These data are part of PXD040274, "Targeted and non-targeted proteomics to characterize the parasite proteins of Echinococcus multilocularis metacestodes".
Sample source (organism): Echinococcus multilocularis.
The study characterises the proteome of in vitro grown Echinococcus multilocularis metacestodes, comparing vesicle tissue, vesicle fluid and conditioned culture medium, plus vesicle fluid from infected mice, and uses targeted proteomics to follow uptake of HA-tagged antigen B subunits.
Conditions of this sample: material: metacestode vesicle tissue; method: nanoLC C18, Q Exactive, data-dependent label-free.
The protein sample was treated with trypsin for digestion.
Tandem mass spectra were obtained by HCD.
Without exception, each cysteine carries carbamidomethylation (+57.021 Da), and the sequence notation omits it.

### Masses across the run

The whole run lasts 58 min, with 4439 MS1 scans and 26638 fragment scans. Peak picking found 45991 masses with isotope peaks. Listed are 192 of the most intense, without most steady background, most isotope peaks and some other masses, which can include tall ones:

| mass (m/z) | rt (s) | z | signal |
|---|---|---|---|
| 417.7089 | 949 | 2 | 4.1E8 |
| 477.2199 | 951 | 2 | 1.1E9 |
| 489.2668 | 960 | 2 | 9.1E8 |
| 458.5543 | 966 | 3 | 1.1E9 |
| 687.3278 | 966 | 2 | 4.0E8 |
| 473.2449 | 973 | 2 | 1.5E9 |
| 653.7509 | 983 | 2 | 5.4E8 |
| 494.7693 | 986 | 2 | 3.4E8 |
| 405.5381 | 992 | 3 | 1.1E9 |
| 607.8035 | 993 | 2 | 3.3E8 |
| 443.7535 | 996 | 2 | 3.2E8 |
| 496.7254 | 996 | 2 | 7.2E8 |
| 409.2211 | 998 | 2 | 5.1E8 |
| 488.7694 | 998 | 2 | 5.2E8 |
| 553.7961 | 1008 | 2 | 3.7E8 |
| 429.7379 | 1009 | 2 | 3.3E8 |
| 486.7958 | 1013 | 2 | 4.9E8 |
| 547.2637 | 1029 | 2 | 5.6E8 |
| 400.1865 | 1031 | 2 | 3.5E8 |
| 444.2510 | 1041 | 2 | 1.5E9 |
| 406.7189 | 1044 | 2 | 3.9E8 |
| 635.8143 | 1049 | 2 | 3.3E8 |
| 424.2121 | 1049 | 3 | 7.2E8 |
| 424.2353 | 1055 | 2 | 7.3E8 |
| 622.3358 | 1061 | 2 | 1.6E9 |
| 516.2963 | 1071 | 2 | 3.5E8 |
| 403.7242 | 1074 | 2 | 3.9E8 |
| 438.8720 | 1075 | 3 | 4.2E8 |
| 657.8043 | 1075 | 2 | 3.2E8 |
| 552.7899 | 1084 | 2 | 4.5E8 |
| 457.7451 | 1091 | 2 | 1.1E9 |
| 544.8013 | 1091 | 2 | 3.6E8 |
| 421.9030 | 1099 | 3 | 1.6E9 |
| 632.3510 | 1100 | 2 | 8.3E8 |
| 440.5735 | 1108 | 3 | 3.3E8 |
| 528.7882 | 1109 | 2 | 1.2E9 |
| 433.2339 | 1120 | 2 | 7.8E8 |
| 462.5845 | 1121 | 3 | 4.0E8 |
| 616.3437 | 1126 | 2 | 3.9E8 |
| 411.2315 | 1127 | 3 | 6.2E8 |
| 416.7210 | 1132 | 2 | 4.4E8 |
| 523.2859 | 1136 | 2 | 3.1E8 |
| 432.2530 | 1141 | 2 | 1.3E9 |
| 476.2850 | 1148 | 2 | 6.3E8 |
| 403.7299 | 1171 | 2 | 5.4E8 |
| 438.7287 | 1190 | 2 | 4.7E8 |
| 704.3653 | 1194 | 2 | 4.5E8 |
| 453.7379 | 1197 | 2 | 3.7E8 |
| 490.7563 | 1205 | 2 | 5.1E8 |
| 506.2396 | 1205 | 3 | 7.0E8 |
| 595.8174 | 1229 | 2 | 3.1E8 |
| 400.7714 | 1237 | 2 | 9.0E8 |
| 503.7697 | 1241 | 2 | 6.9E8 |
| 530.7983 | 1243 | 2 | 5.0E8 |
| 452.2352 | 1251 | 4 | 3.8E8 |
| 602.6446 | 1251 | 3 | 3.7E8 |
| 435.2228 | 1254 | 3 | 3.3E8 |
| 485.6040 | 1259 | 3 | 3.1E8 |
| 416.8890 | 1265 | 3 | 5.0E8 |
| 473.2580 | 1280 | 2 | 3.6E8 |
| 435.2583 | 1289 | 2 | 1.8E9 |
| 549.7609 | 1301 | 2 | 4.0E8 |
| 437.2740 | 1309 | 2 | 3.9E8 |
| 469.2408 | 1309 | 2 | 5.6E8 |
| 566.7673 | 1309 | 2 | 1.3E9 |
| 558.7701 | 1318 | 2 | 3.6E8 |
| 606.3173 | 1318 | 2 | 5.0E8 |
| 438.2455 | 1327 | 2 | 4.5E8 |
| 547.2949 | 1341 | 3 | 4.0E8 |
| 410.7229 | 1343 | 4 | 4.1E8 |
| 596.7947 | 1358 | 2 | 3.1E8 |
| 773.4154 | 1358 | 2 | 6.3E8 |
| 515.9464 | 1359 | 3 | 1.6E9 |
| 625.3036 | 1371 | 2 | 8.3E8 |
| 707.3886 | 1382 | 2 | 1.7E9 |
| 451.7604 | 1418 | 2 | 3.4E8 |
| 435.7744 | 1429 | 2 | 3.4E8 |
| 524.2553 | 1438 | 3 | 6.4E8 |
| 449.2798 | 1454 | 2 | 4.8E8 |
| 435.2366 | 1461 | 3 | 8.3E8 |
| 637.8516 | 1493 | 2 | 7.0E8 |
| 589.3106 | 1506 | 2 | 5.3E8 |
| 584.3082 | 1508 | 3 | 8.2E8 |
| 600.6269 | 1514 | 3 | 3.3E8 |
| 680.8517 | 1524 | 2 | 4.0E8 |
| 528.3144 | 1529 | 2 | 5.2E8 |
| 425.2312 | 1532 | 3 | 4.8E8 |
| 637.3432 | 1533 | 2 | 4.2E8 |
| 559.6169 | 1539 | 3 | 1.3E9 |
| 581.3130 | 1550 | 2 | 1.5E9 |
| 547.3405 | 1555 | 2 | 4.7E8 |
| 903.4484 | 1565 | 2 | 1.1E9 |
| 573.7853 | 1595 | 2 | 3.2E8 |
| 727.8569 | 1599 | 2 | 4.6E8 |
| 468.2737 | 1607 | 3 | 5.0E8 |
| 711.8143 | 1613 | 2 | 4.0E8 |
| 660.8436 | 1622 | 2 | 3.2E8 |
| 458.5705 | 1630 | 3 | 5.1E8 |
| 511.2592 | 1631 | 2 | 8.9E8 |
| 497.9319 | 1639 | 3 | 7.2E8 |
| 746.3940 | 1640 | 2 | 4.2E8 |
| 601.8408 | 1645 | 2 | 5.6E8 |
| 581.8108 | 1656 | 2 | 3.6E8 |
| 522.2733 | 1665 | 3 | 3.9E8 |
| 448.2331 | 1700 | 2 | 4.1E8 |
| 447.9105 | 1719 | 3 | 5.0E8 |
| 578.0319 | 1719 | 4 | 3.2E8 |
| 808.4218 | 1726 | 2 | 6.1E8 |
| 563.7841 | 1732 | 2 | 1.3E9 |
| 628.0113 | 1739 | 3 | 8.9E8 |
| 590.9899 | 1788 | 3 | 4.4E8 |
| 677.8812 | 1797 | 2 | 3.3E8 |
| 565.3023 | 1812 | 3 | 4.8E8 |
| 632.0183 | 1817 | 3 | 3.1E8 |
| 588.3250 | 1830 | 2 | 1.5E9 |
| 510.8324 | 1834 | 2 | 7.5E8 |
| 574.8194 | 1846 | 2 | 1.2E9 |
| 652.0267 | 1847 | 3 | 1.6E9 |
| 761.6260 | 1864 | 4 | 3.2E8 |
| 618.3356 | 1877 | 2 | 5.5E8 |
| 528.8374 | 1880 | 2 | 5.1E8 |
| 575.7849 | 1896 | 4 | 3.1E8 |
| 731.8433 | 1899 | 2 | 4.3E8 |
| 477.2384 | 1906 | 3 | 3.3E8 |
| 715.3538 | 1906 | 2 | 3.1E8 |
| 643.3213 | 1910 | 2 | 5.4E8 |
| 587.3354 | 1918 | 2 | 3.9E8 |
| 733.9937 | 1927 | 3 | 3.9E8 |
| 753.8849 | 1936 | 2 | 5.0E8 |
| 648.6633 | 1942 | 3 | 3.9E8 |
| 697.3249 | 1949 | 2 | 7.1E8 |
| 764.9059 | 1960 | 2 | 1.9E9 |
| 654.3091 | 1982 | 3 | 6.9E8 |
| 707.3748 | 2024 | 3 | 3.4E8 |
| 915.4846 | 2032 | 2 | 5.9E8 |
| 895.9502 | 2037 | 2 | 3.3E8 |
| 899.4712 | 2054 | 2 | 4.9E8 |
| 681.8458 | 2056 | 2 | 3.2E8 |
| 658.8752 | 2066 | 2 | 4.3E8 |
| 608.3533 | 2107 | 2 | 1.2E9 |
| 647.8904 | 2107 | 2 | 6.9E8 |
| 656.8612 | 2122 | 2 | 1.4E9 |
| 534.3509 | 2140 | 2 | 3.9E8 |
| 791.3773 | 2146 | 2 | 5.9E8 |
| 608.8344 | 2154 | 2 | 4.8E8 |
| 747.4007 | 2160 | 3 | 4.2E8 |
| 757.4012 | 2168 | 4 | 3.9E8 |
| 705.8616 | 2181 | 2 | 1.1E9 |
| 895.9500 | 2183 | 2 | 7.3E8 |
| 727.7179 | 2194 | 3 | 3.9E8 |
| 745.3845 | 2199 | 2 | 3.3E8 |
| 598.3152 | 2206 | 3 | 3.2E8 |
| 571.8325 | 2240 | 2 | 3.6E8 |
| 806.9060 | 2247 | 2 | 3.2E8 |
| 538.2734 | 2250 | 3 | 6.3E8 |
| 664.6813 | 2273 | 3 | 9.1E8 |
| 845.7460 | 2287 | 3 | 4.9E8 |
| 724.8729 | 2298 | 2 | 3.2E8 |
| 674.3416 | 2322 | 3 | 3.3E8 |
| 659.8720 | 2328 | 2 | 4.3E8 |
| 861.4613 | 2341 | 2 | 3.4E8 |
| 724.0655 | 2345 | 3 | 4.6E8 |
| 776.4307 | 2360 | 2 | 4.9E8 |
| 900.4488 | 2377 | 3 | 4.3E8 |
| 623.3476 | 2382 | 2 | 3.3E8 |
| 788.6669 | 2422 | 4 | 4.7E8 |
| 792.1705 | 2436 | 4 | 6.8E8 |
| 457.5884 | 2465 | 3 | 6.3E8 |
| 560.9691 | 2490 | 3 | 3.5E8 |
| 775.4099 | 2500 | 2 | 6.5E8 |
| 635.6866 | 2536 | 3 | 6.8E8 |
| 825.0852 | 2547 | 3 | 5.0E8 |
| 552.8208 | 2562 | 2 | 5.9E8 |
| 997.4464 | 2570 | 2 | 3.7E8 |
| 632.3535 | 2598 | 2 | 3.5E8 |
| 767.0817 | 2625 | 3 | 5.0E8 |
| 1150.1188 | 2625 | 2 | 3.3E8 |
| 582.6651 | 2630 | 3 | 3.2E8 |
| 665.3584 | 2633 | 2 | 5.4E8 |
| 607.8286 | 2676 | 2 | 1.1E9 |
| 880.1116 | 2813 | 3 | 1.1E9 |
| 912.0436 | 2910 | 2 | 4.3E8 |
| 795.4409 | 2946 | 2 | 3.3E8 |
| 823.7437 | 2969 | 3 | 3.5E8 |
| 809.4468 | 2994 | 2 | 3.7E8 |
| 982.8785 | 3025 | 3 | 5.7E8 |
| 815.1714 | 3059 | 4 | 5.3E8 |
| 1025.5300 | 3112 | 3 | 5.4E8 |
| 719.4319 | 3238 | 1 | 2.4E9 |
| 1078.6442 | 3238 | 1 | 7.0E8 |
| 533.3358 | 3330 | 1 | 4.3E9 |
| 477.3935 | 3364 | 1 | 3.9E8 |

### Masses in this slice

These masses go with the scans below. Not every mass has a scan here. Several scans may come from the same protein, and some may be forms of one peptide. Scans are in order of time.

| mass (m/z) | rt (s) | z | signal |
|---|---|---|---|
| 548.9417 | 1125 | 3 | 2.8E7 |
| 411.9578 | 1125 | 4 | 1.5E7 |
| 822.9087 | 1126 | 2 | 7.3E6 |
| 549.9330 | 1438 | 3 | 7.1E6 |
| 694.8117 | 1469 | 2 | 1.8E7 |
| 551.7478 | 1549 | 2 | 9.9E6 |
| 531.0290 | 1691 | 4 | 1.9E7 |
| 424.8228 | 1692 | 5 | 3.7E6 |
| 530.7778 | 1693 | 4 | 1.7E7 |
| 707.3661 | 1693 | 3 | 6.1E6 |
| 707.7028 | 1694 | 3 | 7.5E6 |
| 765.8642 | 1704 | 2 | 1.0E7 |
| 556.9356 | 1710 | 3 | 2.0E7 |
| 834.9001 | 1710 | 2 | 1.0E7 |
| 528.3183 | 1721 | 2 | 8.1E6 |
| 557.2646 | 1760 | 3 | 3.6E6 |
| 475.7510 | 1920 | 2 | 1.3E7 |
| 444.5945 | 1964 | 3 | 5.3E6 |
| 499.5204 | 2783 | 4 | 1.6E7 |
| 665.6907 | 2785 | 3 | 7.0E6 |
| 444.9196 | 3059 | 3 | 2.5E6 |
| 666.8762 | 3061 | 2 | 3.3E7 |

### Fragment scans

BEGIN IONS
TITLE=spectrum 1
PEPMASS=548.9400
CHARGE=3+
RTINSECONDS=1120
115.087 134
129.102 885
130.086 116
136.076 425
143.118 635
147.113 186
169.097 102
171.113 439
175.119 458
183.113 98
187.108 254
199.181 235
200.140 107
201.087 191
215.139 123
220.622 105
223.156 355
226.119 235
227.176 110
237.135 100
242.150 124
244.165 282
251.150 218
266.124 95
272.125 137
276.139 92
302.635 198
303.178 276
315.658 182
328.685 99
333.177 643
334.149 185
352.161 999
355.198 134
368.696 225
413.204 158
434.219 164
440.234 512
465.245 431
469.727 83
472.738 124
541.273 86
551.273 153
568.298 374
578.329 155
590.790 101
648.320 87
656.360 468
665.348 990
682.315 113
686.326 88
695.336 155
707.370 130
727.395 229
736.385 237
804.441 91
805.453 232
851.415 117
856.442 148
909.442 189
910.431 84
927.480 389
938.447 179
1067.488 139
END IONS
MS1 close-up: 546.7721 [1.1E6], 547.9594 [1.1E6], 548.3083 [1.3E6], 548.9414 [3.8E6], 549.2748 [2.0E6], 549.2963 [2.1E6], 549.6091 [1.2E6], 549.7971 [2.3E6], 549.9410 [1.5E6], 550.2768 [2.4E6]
Peak assignments: 175.119 = y1; 303.178 = y2; 440.234 = y3; 220.622 = y3++; 568.298 = y4; 665.348 = y5; 333.177 = y5++; 736.385 = y6; 368.696 = y6++; 851.415 = y7; 938.447 = y8; 469.727 = y8++; 1067.488 = y9; 590.790 = y10++; 352.161 = b3; 465.245 = b4; 578.329 = b5; 707.370 = b6; 909.442 = b8; 551.273 = y4-NH3; 276.139 = y4-NH3++; 648.320 = y5-NH3; 334.149 = b3-H2O; 187.108 = a2; 169.097 = int(AP); 199.181 = int(II-CO); 223.156 = int(HI-CO); 226.119 = int(PQ); 227.176 = int(II); 237.135 = int(VH); 251.150 = int(HI); 266.124 = int(QH)
Plausible peptides:
* DVHIIESDAPQHQR, probability 0.99
Protein: Tegumental antigen (EmuJ_001001400, A0A068YJ49)

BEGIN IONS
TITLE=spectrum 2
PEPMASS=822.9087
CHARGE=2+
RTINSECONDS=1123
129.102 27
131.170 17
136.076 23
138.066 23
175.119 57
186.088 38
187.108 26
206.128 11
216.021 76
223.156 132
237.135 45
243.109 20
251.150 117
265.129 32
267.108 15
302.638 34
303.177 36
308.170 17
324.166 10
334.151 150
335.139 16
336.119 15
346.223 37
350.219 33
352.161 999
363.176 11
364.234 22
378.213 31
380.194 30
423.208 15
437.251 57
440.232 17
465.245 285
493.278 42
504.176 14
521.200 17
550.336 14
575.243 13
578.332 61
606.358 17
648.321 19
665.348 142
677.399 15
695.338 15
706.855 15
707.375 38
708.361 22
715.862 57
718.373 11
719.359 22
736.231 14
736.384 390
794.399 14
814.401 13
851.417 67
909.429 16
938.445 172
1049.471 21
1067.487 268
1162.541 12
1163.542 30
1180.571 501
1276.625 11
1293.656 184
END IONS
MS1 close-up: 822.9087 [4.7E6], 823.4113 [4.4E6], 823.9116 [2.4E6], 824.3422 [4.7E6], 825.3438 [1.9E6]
The same neutral mass as scan 1, in a different charge state and at about the same time. Recurring here: that scan's y1, y2, y3, y5, y6, y7, y8 and y9.
Peak assignments: 175.119 = y1; 303.177 = y2; 440.232 = y3; 665.348 = y5; 736.384 = y6; 851.417 = y7; 938.445 = y8; 1067.487 = y9; 1180.571 = y10; 1293.656 = y11; 715.862 = y12++; 352.161 = b3; 465.245 = b4; 578.332 = b5; 707.375 = b6; 794.399 = b7; 909.429 = b8; 423.208 = y3-NH3; 648.321 = y5-NH3; 719.359 = y6-NH3; 1049.471 = y9-H2O; 1163.542 = y10-NH3; 1276.625 = y11-NH3; 706.855 = y12-H2O++; 334.151 = b3-H2O; 187.108 = a2; 324.166 = a3; 437.251 = a4; 550.336 = a5; 814.401 = p-NH3++; 223.156 = int(HI-CO); 237.135 = int(VH); 251.150 = int(HI); 350.219 = int(VHI); 363.176 = int(PQH); 364.234 = int(HII); 493.278 = int(HIIE)
Plausible peptides:
* DVHIIESDAPQHQR, probability 0.99
Protein: Tegumental antigen (EmuJ_001001400, A0A068YJ49)

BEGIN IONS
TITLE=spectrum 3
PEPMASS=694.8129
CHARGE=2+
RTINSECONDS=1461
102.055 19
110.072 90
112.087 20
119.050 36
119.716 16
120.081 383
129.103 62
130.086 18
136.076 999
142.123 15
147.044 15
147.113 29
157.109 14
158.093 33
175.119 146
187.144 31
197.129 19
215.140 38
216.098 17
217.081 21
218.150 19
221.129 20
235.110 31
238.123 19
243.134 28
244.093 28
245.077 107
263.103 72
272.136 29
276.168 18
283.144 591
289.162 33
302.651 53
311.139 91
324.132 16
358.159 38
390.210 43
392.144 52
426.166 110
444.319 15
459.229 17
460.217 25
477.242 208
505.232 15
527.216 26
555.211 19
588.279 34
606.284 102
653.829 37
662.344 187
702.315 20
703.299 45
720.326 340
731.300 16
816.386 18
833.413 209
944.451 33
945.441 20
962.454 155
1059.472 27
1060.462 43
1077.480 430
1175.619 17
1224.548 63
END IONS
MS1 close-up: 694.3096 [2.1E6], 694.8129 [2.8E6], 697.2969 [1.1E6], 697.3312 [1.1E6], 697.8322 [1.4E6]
Peak assignments: 175.119 = y1; 289.162 = y2; 390.210 = y3; 477.242 = y4; 606.284 = y5; 720.326 = y6; 833.413 = y7; 962.454 = y8; 1077.480 = y9; 1224.548 = y10; 311.139 = b2; 426.166 = b3; 555.211 = b4; 157.109 = y1-H2O; 158.093 = y1-NH3; 272.136 = y2-NH3; 459.229 = y4-H2O; 460.217 = y4-NH3; 588.279 = y5-H2O; 702.315 = y6-H2O; 703.299 = y6-NH3; 816.386 = y7-NH3; 944.451 = y8-H2O; 1059.472 = y9-H2O; 1060.462 = y9-NH3; 283.144 = a2; 527.216 = a4; 215.140 = int(EL-CO); 216.098 = int(TN); 217.081 = int(ES); 235.110 = int(FD-CO); 243.134 = int(EL); 244.093 = int(NE); 245.077 = int(DE); 263.103 = int(FD); 358.159 = int(DEL); 392.144 = int(FDE); 505.232 = int(FDEL); 102.055 = imm(E); 112.087 = imm(R-NH3); 120.081 = imm(F); 136.076 = imm(Y)
Plausible peptides:
* YFDELNESTNR isolated at M+1, probability 0.99
Protein: Tegumental antigen (EmuJ_001001400, A0A068YJ49)

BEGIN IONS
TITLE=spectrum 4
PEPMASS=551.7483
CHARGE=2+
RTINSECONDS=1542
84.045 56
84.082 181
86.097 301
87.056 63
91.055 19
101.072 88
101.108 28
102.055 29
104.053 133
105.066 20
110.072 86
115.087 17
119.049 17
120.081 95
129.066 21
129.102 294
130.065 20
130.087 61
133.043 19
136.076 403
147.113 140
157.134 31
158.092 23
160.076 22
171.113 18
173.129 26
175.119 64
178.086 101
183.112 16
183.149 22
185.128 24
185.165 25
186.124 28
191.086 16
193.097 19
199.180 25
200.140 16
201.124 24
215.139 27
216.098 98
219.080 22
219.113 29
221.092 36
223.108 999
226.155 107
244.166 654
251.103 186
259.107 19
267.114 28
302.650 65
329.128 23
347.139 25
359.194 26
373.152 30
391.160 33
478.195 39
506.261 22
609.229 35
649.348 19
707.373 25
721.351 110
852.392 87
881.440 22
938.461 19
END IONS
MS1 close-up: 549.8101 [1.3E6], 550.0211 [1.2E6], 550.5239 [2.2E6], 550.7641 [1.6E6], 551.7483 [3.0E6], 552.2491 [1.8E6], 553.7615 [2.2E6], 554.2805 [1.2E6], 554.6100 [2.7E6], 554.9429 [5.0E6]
Peak assignments: 147.113 = y1; 244.166 = y2; 359.194 = y3; 506.261 = y4; 721.351 = y6; 852.392 = y7; 251.103 = b2; 129.102 = y1-H2O; 130.087 = y1-NH3; 226.155 = y2-H2O; 223.108 = a2; 191.086 = int(MS-CO); 216.098 = int(SQ); 219.080 = int(MS); 329.128 = int(MSQ-H2O); 347.139 = int(MSQ); 391.160 = int(QFD); 478.195 = int(SQFD); 84.045 = imm(Q-NH3); 84.082 = imm(K-NH3); 101.072 = imm(Q); 101.108 = imm(K); 104.053 = imm(M); 120.081 = imm(F); 136.076 = imm(Y)
Plausible peptides:
* SYMSQFDPK, probability 0.99
Protein: Tegumental antigen (EmuJ_001001400, A0A068YJ49)

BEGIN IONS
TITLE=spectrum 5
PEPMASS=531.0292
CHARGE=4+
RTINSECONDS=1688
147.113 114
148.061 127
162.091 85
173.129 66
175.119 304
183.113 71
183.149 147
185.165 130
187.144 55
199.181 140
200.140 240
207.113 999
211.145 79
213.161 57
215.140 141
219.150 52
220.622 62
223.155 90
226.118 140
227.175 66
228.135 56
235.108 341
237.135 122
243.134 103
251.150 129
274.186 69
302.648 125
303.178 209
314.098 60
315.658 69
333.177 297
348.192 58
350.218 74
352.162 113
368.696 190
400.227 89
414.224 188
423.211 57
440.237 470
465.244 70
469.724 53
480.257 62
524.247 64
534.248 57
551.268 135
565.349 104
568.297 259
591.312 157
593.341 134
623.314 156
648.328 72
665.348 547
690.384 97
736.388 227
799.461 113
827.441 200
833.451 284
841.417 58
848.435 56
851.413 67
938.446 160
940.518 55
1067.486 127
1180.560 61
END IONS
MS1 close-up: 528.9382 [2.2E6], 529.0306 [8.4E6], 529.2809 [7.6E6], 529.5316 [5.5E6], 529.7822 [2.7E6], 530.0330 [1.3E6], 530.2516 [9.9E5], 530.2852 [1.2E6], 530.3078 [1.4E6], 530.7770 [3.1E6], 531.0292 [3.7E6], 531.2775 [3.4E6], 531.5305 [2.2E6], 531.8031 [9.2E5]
Peak assignments: 175.119 = y1; 303.178 = y2; 440.237 = y3; 220.622 = y3++; 568.297 = y4; 665.348 = y5; 333.177 = y5++; 736.388 = y6; 368.696 = y6++; 851.413 = y7; 938.446 = y8; 469.724 = y8++; 1067.486 = y9; 534.248 = y9++; 1180.560 = y10; 235.108 = b2; 348.192 = b3; 591.312 = b5; 690.384 = b6; 827.441 = b7; 414.224 = b7++; 940.518 = b8; 423.211 = y3-NH3; 551.268 = y4-NH3; 648.328 = y5-NH3; 207.113 = a2; 199.181 = int(II-CO); 215.140 = int(IE-CO); 223.155 = int(HI-CO); 226.118 = int(PQ); 227.175 = int(II); 237.135 = int(VH); 243.134 = int(IE); 251.150 = int(HI); 350.218 = int(VHI); 352.162 = int(DVH); 465.244 = int(DVHI); 480.257 = int(KDVH)
Plausible peptides:
* SFLKDVHIIESDAPQHQR isolated at M+1, probability 0.99
Protein: Tegumental antigen (EmuJ_001001400, A0A068YJ49)

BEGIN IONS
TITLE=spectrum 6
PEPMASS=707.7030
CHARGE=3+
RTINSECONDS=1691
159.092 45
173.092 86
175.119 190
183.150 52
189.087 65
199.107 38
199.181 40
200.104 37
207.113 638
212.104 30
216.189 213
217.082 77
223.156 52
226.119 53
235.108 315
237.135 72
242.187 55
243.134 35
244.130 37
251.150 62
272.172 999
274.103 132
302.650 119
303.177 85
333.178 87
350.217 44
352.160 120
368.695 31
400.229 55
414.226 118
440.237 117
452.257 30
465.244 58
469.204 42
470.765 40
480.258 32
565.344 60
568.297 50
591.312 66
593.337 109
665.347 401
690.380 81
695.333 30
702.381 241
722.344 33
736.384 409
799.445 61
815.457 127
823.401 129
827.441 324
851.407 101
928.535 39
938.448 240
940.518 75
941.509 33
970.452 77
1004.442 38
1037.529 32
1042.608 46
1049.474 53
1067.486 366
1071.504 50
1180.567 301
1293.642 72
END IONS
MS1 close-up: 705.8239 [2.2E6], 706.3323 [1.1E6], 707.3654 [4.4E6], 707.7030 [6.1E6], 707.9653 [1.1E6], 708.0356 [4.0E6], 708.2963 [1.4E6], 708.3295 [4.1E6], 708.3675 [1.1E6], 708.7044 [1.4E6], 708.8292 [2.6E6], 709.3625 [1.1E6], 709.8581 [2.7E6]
Peak assignments: 175.119 = y1; 303.177 = y2; 440.237 = y3; 568.297 = y4; 665.347 = y5; 333.178 = y5++; 736.384 = y6; 368.695 = y6++; 851.407 = y7; 938.448 = y8; 1067.486 = y9; 1180.567 = y10; 1293.642 = y11; 235.108 = b2; 591.312 = b5; 690.380 = b6; 827.441 = b7; 414.226 = b7++; 940.518 = b8; 470.765 = b8++; 1049.474 = y9-H2O; 207.113 = a2; 799.445 = a7; 189.087 = int(ES-CO); 217.082 = int(ES); 223.156 = int(HI-CO); 226.119 = int(PQ); 237.135 = int(VH); 242.187 = int(LK); 243.134 = int(IE); 244.130 = int(KD); 251.150 = int(HI); 274.103 = int(SDA); 350.217 = int(VHI); 352.160 = int(DVH); 465.244 = int(DVHI); 480.258 = int(KDVH)
Plausible peptides:
* SFLKDVHIIESDAPQHQR isolated at M+1, probability 0.99
Protein: Tegumental antigen (EmuJ_001001400, A0A068YJ49)

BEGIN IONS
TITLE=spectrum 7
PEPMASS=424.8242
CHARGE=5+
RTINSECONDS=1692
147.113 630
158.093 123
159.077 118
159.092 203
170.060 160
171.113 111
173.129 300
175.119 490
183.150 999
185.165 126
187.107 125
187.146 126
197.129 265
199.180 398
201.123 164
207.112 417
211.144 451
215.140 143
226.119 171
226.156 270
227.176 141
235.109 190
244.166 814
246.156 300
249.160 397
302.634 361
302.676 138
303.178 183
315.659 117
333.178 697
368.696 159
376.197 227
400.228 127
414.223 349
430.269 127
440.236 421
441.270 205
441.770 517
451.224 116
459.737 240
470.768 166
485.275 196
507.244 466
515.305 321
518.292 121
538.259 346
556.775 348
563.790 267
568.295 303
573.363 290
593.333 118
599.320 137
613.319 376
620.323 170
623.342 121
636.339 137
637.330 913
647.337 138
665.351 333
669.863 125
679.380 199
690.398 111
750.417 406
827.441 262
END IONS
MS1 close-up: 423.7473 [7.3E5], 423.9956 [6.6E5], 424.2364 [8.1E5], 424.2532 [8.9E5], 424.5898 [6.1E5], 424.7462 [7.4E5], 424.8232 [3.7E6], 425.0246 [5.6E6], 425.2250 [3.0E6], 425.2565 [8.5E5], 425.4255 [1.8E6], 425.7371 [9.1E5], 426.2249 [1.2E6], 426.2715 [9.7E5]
Against scan 2, the neutral mass is about 475.28 Da heavier. Recurring here: that scan's y1, y2, y3 and y5. Moved by the same mass: that scan's b3 to 827.441 (b7 here).
Peak assignments: 175.119 = y1; 303.178 = y2; 440.236 = y3; 568.295 = y4; 665.351 = y5; 333.178 = y5++; 368.696 = y6++; 647.337 = y11++; 235.109 = b2; 827.441 = b7; 414.223 = b7++; 470.768 = b8++; 158.093 = y1-NH3; 207.112 = a2
Plausible peptides:
* SFLKDVHIIESDAPQHQR, probability 0.99
Protein: Tegumental antigen (EmuJ_001001400, A0A068YJ49)

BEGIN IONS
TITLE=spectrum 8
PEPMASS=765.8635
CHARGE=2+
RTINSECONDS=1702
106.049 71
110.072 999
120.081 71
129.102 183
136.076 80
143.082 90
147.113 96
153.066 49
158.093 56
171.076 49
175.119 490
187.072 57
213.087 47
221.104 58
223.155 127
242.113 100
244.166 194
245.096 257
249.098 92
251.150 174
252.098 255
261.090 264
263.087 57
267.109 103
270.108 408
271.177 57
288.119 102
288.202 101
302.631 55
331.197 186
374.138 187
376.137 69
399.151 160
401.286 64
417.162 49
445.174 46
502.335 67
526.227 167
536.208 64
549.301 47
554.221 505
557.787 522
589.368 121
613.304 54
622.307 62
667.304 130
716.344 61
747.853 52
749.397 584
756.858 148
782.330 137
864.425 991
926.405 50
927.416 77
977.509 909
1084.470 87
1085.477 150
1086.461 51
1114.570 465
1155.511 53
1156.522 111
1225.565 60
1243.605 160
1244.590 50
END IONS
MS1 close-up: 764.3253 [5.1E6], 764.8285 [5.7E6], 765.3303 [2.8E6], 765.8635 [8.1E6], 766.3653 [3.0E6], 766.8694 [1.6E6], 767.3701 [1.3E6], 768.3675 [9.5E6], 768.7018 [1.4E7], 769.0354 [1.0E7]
Peak assignments: 175.119 = y1; 288.202 = y2; 401.286 = y3; 502.335 = y4; 589.368 = y5; 749.397 = y6; 864.425 = y7; 977.509 = y8; 1114.570 = y9; 557.787 = y9++; 1243.605 = y10; 622.307 = y10++; 716.344 = y12++; 187.072 = b2; 288.119 = b3; 417.162 = b4; 554.221 = b5; 667.304 = b6; 782.330 = b7; 158.093 = y1-NH3; 271.177 = y2-NH3; 613.304 = y10-H2O++; 270.108 = b3-H2O; 399.151 = b4-H2O; 536.208 = b5-H2O; 526.227 = a5; 756.858 = p-H2O++; 223.155 = int(HL-CO); 249.098 = int(EH-H2O); 251.150 = int(HL); 267.109 = int(EH); 110.072 = imm(H)
Plausible peptides:
* (ac)-GSTEHLDCSTLLR, probability 0.99
Protein: Tegumental antigen (EmuJ_001001400, A0A068YJ49)

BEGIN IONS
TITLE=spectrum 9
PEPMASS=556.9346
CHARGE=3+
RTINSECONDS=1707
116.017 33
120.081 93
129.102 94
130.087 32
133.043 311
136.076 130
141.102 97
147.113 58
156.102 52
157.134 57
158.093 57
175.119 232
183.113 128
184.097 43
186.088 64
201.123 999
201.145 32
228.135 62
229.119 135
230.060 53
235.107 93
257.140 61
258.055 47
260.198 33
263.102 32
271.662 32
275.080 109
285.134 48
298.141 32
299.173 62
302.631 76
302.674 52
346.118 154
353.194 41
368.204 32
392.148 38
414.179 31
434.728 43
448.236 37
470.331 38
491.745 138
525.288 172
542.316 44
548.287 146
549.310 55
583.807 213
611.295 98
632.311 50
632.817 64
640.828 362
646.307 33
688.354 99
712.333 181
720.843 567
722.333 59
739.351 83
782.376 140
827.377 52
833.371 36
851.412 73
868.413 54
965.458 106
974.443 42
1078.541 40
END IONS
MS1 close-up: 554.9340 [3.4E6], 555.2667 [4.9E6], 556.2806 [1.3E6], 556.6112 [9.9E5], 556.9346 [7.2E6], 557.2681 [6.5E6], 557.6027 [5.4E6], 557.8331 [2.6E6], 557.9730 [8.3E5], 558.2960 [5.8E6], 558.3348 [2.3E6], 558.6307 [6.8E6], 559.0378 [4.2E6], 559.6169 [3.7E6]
Peak assignments: 175.119 = y1; 542.316 = y4; 271.662 = y4++; 353.194 = y5++; 434.728 = y6++; 491.745 = y7++; 548.287 = y8++; 583.807 = y9++; 640.828 = y10++; 720.843 = y11++; 229.119 = b2; 158.093 = y1-NH3; 525.288 = y4-NH3; 688.354 = y5-NH3; 851.412 = y6-NH3; 965.458 = y7-NH3; 1078.541 = y8-NH3; 632.311 = y10-NH3++; 712.333 = y11-NH3++; 201.123 = a2; 186.088 = int(NA); 228.135 = int(LN); 275.080 = int(CN); 299.173 = int(NAL); 346.118 = int(CNA); 368.204 = int(PNR); 133.043 = imm(C(cam)); 136.076 = imm(Y); 632.817 = y10-NH3++ iso1
Plausible peptides:
* DLCNALNYYPNRR, probability 0.99
Protein: Tegumental antigen (EmuJ_001001400, A0A068YJ49)

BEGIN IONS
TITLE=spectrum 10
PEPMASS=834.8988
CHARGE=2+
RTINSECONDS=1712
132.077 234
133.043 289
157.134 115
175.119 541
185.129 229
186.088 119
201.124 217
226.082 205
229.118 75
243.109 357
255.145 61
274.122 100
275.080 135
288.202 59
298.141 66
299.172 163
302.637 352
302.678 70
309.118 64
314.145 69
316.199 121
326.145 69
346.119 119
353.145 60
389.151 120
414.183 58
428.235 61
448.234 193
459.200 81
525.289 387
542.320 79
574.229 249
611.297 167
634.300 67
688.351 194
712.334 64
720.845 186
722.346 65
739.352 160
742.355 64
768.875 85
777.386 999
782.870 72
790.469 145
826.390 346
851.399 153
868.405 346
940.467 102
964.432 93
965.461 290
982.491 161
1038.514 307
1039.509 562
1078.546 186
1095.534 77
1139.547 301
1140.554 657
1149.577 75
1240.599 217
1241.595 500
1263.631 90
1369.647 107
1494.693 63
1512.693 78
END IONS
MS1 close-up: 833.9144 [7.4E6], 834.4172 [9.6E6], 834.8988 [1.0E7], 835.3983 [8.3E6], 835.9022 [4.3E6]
The same neutral mass as scan 9, at another charge and at about the same time. Shared peaks include that scan's b2, y1, y4 and y11++.
Peak assignments: 175.119 = y1; 542.320 = y4; 982.491 = y7; 720.845 = y11++; 777.386 = y12++; 229.118 = b2; 389.151 = b3; 574.229 = b5; 964.432 = b8; 1494.693 = b12; 428.235 = y3-NH3; 525.289 = y4-NH3; 688.351 = y5-NH3; 965.461 = y7-NH3; 1078.546 = y8-NH3; 1149.577 = y9-NH3; 1263.631 = y10-NH3; 712.334 = y11-NH3++; 768.875 = y12-NH3++; 201.124 = a2; 826.390 = p-NH3++; 346.119 = int(CNA); 459.200 = int(LCNA); 133.043 = imm(C(cam))
Plausible peptides:
* DLCNALNYYPNRR, probability 0.99
Protein: Tegumental antigen (EmuJ_001001400, A0A068YJ49)
Probable second peptide in the scan: LANQTTGLEQYCLR, 2+, precursor 833.91. Ions: 185.129 = b2; 288.202 = y2; 299.172 = b3; 448.234 = y3; 611.297 = y4; 868.405 = y6; 1038.514 = y8; 1240.599 = y10

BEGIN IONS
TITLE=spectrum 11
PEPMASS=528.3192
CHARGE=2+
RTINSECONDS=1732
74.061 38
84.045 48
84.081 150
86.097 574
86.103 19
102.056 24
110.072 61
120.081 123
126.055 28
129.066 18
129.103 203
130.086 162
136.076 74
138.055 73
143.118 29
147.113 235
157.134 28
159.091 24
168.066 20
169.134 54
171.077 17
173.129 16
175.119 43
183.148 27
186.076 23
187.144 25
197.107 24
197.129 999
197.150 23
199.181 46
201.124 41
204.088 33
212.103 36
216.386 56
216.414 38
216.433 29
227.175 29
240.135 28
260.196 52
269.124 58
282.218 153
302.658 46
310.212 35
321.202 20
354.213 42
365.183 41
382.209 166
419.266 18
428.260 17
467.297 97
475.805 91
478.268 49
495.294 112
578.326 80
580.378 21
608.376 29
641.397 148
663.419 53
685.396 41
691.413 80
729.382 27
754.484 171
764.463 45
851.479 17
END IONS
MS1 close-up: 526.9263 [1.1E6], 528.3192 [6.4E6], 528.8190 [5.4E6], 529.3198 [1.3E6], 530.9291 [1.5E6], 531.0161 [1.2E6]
Peak assignments: -
Plausible peptides: unknown

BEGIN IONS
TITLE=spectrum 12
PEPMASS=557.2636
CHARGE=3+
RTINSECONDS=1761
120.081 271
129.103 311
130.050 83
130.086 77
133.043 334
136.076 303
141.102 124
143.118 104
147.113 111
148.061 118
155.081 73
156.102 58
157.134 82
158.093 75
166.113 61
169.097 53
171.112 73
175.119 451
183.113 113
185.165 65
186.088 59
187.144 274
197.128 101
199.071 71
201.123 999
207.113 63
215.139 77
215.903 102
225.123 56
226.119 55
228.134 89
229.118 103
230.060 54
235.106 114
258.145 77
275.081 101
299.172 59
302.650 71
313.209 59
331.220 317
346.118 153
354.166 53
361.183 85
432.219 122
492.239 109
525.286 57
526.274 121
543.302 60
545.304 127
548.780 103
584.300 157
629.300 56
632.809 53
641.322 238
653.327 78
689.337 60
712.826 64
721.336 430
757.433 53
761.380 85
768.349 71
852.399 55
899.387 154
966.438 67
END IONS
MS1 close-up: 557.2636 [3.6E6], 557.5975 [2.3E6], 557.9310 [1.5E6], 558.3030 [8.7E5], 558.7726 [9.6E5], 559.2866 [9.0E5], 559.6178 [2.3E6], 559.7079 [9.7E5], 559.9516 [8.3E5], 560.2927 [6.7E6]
Against scan 10, this peptide measures about 0.99 Da heavier. The peaks in common include that scan's b2 and y1. Moved by the same mass, divided by the ion's charge: scan 10's y4 to 543.302, y11++ to 721.336.
Peak assignments: 175.119 = y1; 331.220 = y2; 166.113 = y2++; 543.302 = y4; 492.239 = y7++; 548.780 = y8++; 584.300 = y9++; 641.322 = y10++; 721.336 = y11++; 229.118 = b2; 158.093 = y1-NH3; 313.209 = y2-H2O; 525.286 = y4-H2O; 526.274 = y4-NH3; 689.337 = y5-NH3; 852.399 = y6-NH3; 966.438 = y7-NH3; 632.809 = y10-NH3++; 712.826 = y11-NH3++; 201.123 = a2; 186.088 = int(NA); 228.134 = int(LN); 275.081 = int(CN); 299.172 = int(NAL); 346.118 = int(CNA); 133.043 = imm(C(cam)); 136.076 = imm(Y)
Plausible peptides:
* DLCNALNYYPN(deam)RR, probability 0.99
Protein: Tegumental antigen (EmuJ_001001400, A0A068YJ49)

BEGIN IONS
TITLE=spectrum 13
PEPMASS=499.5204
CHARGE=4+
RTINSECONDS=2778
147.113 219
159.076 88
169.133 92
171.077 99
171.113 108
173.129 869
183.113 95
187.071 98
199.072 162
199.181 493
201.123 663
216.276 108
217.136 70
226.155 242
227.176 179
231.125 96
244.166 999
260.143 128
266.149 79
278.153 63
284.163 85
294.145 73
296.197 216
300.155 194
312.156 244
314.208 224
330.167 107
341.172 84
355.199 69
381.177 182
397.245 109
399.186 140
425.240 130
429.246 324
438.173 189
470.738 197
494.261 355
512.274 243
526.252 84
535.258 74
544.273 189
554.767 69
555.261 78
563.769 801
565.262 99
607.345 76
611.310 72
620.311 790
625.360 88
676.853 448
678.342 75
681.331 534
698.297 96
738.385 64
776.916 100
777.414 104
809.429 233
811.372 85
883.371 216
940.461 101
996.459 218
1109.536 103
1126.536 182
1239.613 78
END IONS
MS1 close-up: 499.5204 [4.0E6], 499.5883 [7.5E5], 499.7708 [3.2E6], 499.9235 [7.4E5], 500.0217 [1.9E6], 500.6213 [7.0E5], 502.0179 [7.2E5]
Peak assignments: 147.113 = y1; 244.166 = y2; 429.246 = y4; 544.273 = y5; 681.331 = y6; 341.172 = y6++; 809.429 = y7; 940.461 = y8; 470.738 = y8++; 535.258 = y9++; 1126.536 = y10; 563.769 = y10++; 1239.613 = y11; 620.311 = y11++; 676.853 = y12++; 776.916 = y14++; 330.167 = b3; 226.155 = y2-H2O; 355.199 = y3-NH3; 554.767 = y10-H2O++; 555.261 = y10-NH3++; 611.310 = y11-H2O++; 199.072 = b2-H2O; 312.156 = b3-H2O; 425.240 = b4-H2O; 512.274 = b5-H2O; 625.360 = b6-H2O; 159.076 = int(GE-CO); 171.113 = int(LG); 173.129 = int(SI-CO); 183.113 = int(SI-H2O); 187.071 = int(GE); 199.181 = int(II-CO); 201.123 = int(SI); 227.176 = int(II); 260.143 = int(MK); 296.197 = int(SII-H2O); 300.155 = int(LGE); 314.208 = int(SII); 438.173 = int(HDGQ); 777.414 = y14++ iso1
Plausible peptides:
* ESIISIILGEMKHDGQPK, probability 0.99
Protein: Tegumental antigen (EmuJ_001001400, A0A068YJ49)

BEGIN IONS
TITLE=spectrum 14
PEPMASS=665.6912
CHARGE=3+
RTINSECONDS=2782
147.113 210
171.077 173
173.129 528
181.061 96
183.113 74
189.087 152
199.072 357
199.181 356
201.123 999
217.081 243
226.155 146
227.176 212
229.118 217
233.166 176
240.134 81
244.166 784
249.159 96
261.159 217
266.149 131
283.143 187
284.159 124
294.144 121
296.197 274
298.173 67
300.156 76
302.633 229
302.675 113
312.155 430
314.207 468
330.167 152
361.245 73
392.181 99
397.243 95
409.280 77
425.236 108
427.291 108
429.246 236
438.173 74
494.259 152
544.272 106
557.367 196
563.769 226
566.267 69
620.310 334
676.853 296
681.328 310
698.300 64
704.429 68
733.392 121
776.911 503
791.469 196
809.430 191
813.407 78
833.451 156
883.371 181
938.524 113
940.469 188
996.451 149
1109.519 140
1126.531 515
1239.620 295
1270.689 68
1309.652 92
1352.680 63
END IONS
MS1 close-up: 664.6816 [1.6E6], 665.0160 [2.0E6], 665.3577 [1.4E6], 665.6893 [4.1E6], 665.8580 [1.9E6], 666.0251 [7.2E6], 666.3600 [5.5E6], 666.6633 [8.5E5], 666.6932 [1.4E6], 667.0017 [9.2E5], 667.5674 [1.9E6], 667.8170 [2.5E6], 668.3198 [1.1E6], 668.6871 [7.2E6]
The same neutral mass as scan 13, at another charge and at about the same time. Recurring here: scan 13's y7, y8, y10, y10++, y11, y11++, y12++ and y14++.
Peak assignments: 147.113 = y1; 244.166 = y2; 429.246 = y4; 544.272 = y5; 681.328 = y6; 809.430 = y7; 940.469 = y8; 1126.531 = y10; 563.769 = y10++; 1239.620 = y11; 620.310 = y11++; 1352.680 = y12; 676.853 = y12++; 733.392 = y13++; 776.911 = y14++; 833.451 = y15++; 217.081 = b2; 330.167 = b3; 226.155 = y2-H2O; 1109.519 = y10-NH3; 199.072 = b2-H2O; 312.155 = b3-H2O; 425.236 = b4-H2O; 189.087 = a2; 173.129 = int(SI-CO); 183.113 = int(SI-H2O); 199.181 = int(II-CO); 201.123 = int(SI); 227.176 = int(II); 296.197 = int(SII-H2O); 300.156 = int(LGE); 314.207 = int(SII); 427.291 = int(IISI); 438.173 = int(HDGQ)
Plausible peptides:
* ESIISIILGEMKHDGQPK, probability 0.99
Protein: Tegumental antigen (EmuJ_001001400, A0A068YJ49)

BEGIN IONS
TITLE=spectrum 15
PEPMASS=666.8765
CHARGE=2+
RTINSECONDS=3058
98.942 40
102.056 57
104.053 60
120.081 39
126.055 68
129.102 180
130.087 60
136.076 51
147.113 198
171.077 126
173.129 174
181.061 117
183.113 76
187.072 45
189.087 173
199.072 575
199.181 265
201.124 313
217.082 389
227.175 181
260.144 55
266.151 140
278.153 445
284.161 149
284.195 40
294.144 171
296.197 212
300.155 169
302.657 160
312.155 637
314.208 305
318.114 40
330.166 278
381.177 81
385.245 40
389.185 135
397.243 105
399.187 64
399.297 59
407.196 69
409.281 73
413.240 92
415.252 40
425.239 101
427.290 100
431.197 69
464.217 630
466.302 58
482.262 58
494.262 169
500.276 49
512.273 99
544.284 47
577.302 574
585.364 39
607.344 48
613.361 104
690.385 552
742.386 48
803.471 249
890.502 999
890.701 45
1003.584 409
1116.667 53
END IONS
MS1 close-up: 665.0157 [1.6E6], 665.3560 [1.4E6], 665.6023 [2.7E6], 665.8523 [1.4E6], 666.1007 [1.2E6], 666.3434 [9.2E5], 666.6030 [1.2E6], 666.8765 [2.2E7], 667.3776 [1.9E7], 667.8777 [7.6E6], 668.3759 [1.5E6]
Relative to scan 14, the neutral mass is about 662.31 Da lighter. Shared peaks include scan 14's b2, b3 and y1. Shifted by that mass: scan 14's y8 to 278.153 (y2 here), y10 to 464.217 (y4 here), y11 to 577.302 (y5 here).
Peak assignments: 147.113 = y1; 278.153 = y2; 407.196 = y3; 464.217 = y4; 577.302 = y5; 690.385 = y6; 803.471 = y7; 890.502 = y8; 1003.584 = y9; 1116.667 = y10; 217.082 = b2; 330.166 = b3; 129.102 = y1-H2O; 130.087 = y1-NH3; 260.144 = y2-H2O; 389.185 = y3-H2O; 199.072 = b2-H2O; 312.155 = b3-H2O; 425.239 = b4-H2O; 512.273 = b5-H2O; 102.056 = a1; 189.087 = a2; 173.129 = int(SI-CO); 183.113 = int(SI-H2O); 187.072 = int(GE); 199.181 = int(II-CO); 201.124 = int(SI); 227.175 = int(II); 284.195 = int(ILG); 296.197 = int(SII-H2O); 300.155 = int(LGE); 314.208 = int(SII); 318.114 = int(GEM); 413.240 = int(ILGE); 427.290 = int(IISI); 431.197 = int(LGEM); 104.053 = imm(M)
Plausible peptides:
* ESIISIILGEMK, probability 0.99
Protein: Tegumental antigen (EmuJ_001001400, A0A068YJ49)

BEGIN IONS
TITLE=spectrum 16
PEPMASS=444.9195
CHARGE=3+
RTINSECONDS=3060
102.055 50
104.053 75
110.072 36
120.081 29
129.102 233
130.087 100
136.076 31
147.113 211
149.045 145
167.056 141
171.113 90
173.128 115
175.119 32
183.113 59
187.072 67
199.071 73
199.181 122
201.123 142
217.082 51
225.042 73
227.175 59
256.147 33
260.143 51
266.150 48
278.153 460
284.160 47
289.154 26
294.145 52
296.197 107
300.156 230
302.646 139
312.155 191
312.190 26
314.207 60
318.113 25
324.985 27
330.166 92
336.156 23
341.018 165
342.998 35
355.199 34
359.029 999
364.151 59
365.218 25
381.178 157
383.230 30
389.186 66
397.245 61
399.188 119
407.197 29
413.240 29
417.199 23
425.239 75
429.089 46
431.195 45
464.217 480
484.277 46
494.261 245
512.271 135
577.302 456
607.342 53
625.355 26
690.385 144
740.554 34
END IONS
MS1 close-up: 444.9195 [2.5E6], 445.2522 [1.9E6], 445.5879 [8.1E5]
Same neutral mass as scan 15, in a different charge state and at about the same time. Shared peaks include scan 15's b2, b3, y1, y2, y3, y4, y5 and y6.
Peak assignments: 147.113 = y1; 278.153 = y2; 407.197 = y3; 464.217 = y4; 577.302 = y5; 289.154 = y5++; 690.385 = y6; 217.082 = b2; 330.166 = b3; 129.102 = y1-H2O; 130.087 = y1-NH3; 260.143 = y2-H2O; 389.186 = y3-H2O; 199.071 = b2-H2O; 312.155 = b3-H2O; 425.239 = b4-H2O; 512.271 = b5-H2O; 625.355 = b6-H2O; 102.055 = a1; 296.197 = int(SII-H2O); 300.156 = int(LGE); 314.207 = int(SII); 318.113 = int(GEM); 413.240 = int(ILGE); 431.195 = int(LGEM); 104.053 = imm(M)
Plausible peptides:
* ESIISIILGEMK, probability 0.99
Protein: Tegumental antigen (EmuJ_001001400, A0A068YJ49)

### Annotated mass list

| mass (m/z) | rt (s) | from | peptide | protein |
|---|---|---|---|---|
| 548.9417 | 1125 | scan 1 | DVHIIESDAPQHQR | Tegumental antigen (A0A068YJ49) |
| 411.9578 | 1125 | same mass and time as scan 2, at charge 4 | DVHIIESDAPQHQR | Tegumental antigen (A0A068YJ49) |
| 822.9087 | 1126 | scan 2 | DVHIIESDAPQHQR | Tegumental antigen (A0A068YJ49) |
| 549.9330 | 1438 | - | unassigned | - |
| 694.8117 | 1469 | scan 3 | YFDELNESTNR isolated at M+1 | Tegumental antigen (A0A068YJ49) |
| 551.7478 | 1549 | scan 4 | SYMSQFDPK | Tegumental antigen (A0A068YJ49) |
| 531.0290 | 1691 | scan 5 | SFLKDVHIIESDAPQHQR isolated at M+1 | Tegumental antigen (A0A068YJ49) |
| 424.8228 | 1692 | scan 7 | SFLKDVHIIESDAPQHQR | Tegumental antigen (A0A068YJ49) |
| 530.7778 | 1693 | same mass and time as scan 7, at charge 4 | SFLKDVHIIESDAPQHQR | Tegumental antigen (A0A068YJ49) |
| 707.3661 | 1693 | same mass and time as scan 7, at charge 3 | SFLKDVHIIESDAPQHQR | Tegumental antigen (A0A068YJ49) |
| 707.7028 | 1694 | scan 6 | SFLKDVHIIESDAPQHQR isolated at M+1 | Tegumental antigen (A0A068YJ49) |
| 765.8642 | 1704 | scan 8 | (ac)-GSTEHLDCSTLLR | Tegumental antigen (A0A068YJ49) |
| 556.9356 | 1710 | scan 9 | DLCNALNYYPNRR | Tegumental antigen (A0A068YJ49) |
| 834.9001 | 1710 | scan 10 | DLCNALNYYPNRR | Tegumental antigen (A0A068YJ49) |
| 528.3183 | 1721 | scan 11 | unassigned | - |
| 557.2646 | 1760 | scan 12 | DLCNALNYYPN(deam)RR | Tegumental antigen (A0A068YJ49) |
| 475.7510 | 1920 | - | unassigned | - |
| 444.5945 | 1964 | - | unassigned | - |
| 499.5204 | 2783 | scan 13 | ESIISIILGEMKHDGQPK | Tegumental antigen (A0A068YJ49) |
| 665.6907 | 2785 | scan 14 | ESIISIILGEMKHDGQPK | Tegumental antigen (A0A068YJ49) |
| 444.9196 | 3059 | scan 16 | ESIISIILGEMK | Tegumental antigen (A0A068YJ49) |
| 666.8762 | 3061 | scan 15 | ESIISIILGEMK | Tegumental antigen (A0A068YJ49) |

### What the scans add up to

- Scans 1, 2, 3, 4, 5, 6, 7, 8, 9, 10, 12, 13, 14, 15 and 16: 8 peptides of Tegumental antigen (EmuJ_001001400, A0A068YJ49). These scans cover residues 2-25, 47-55 and 64-112 of its 203 residues.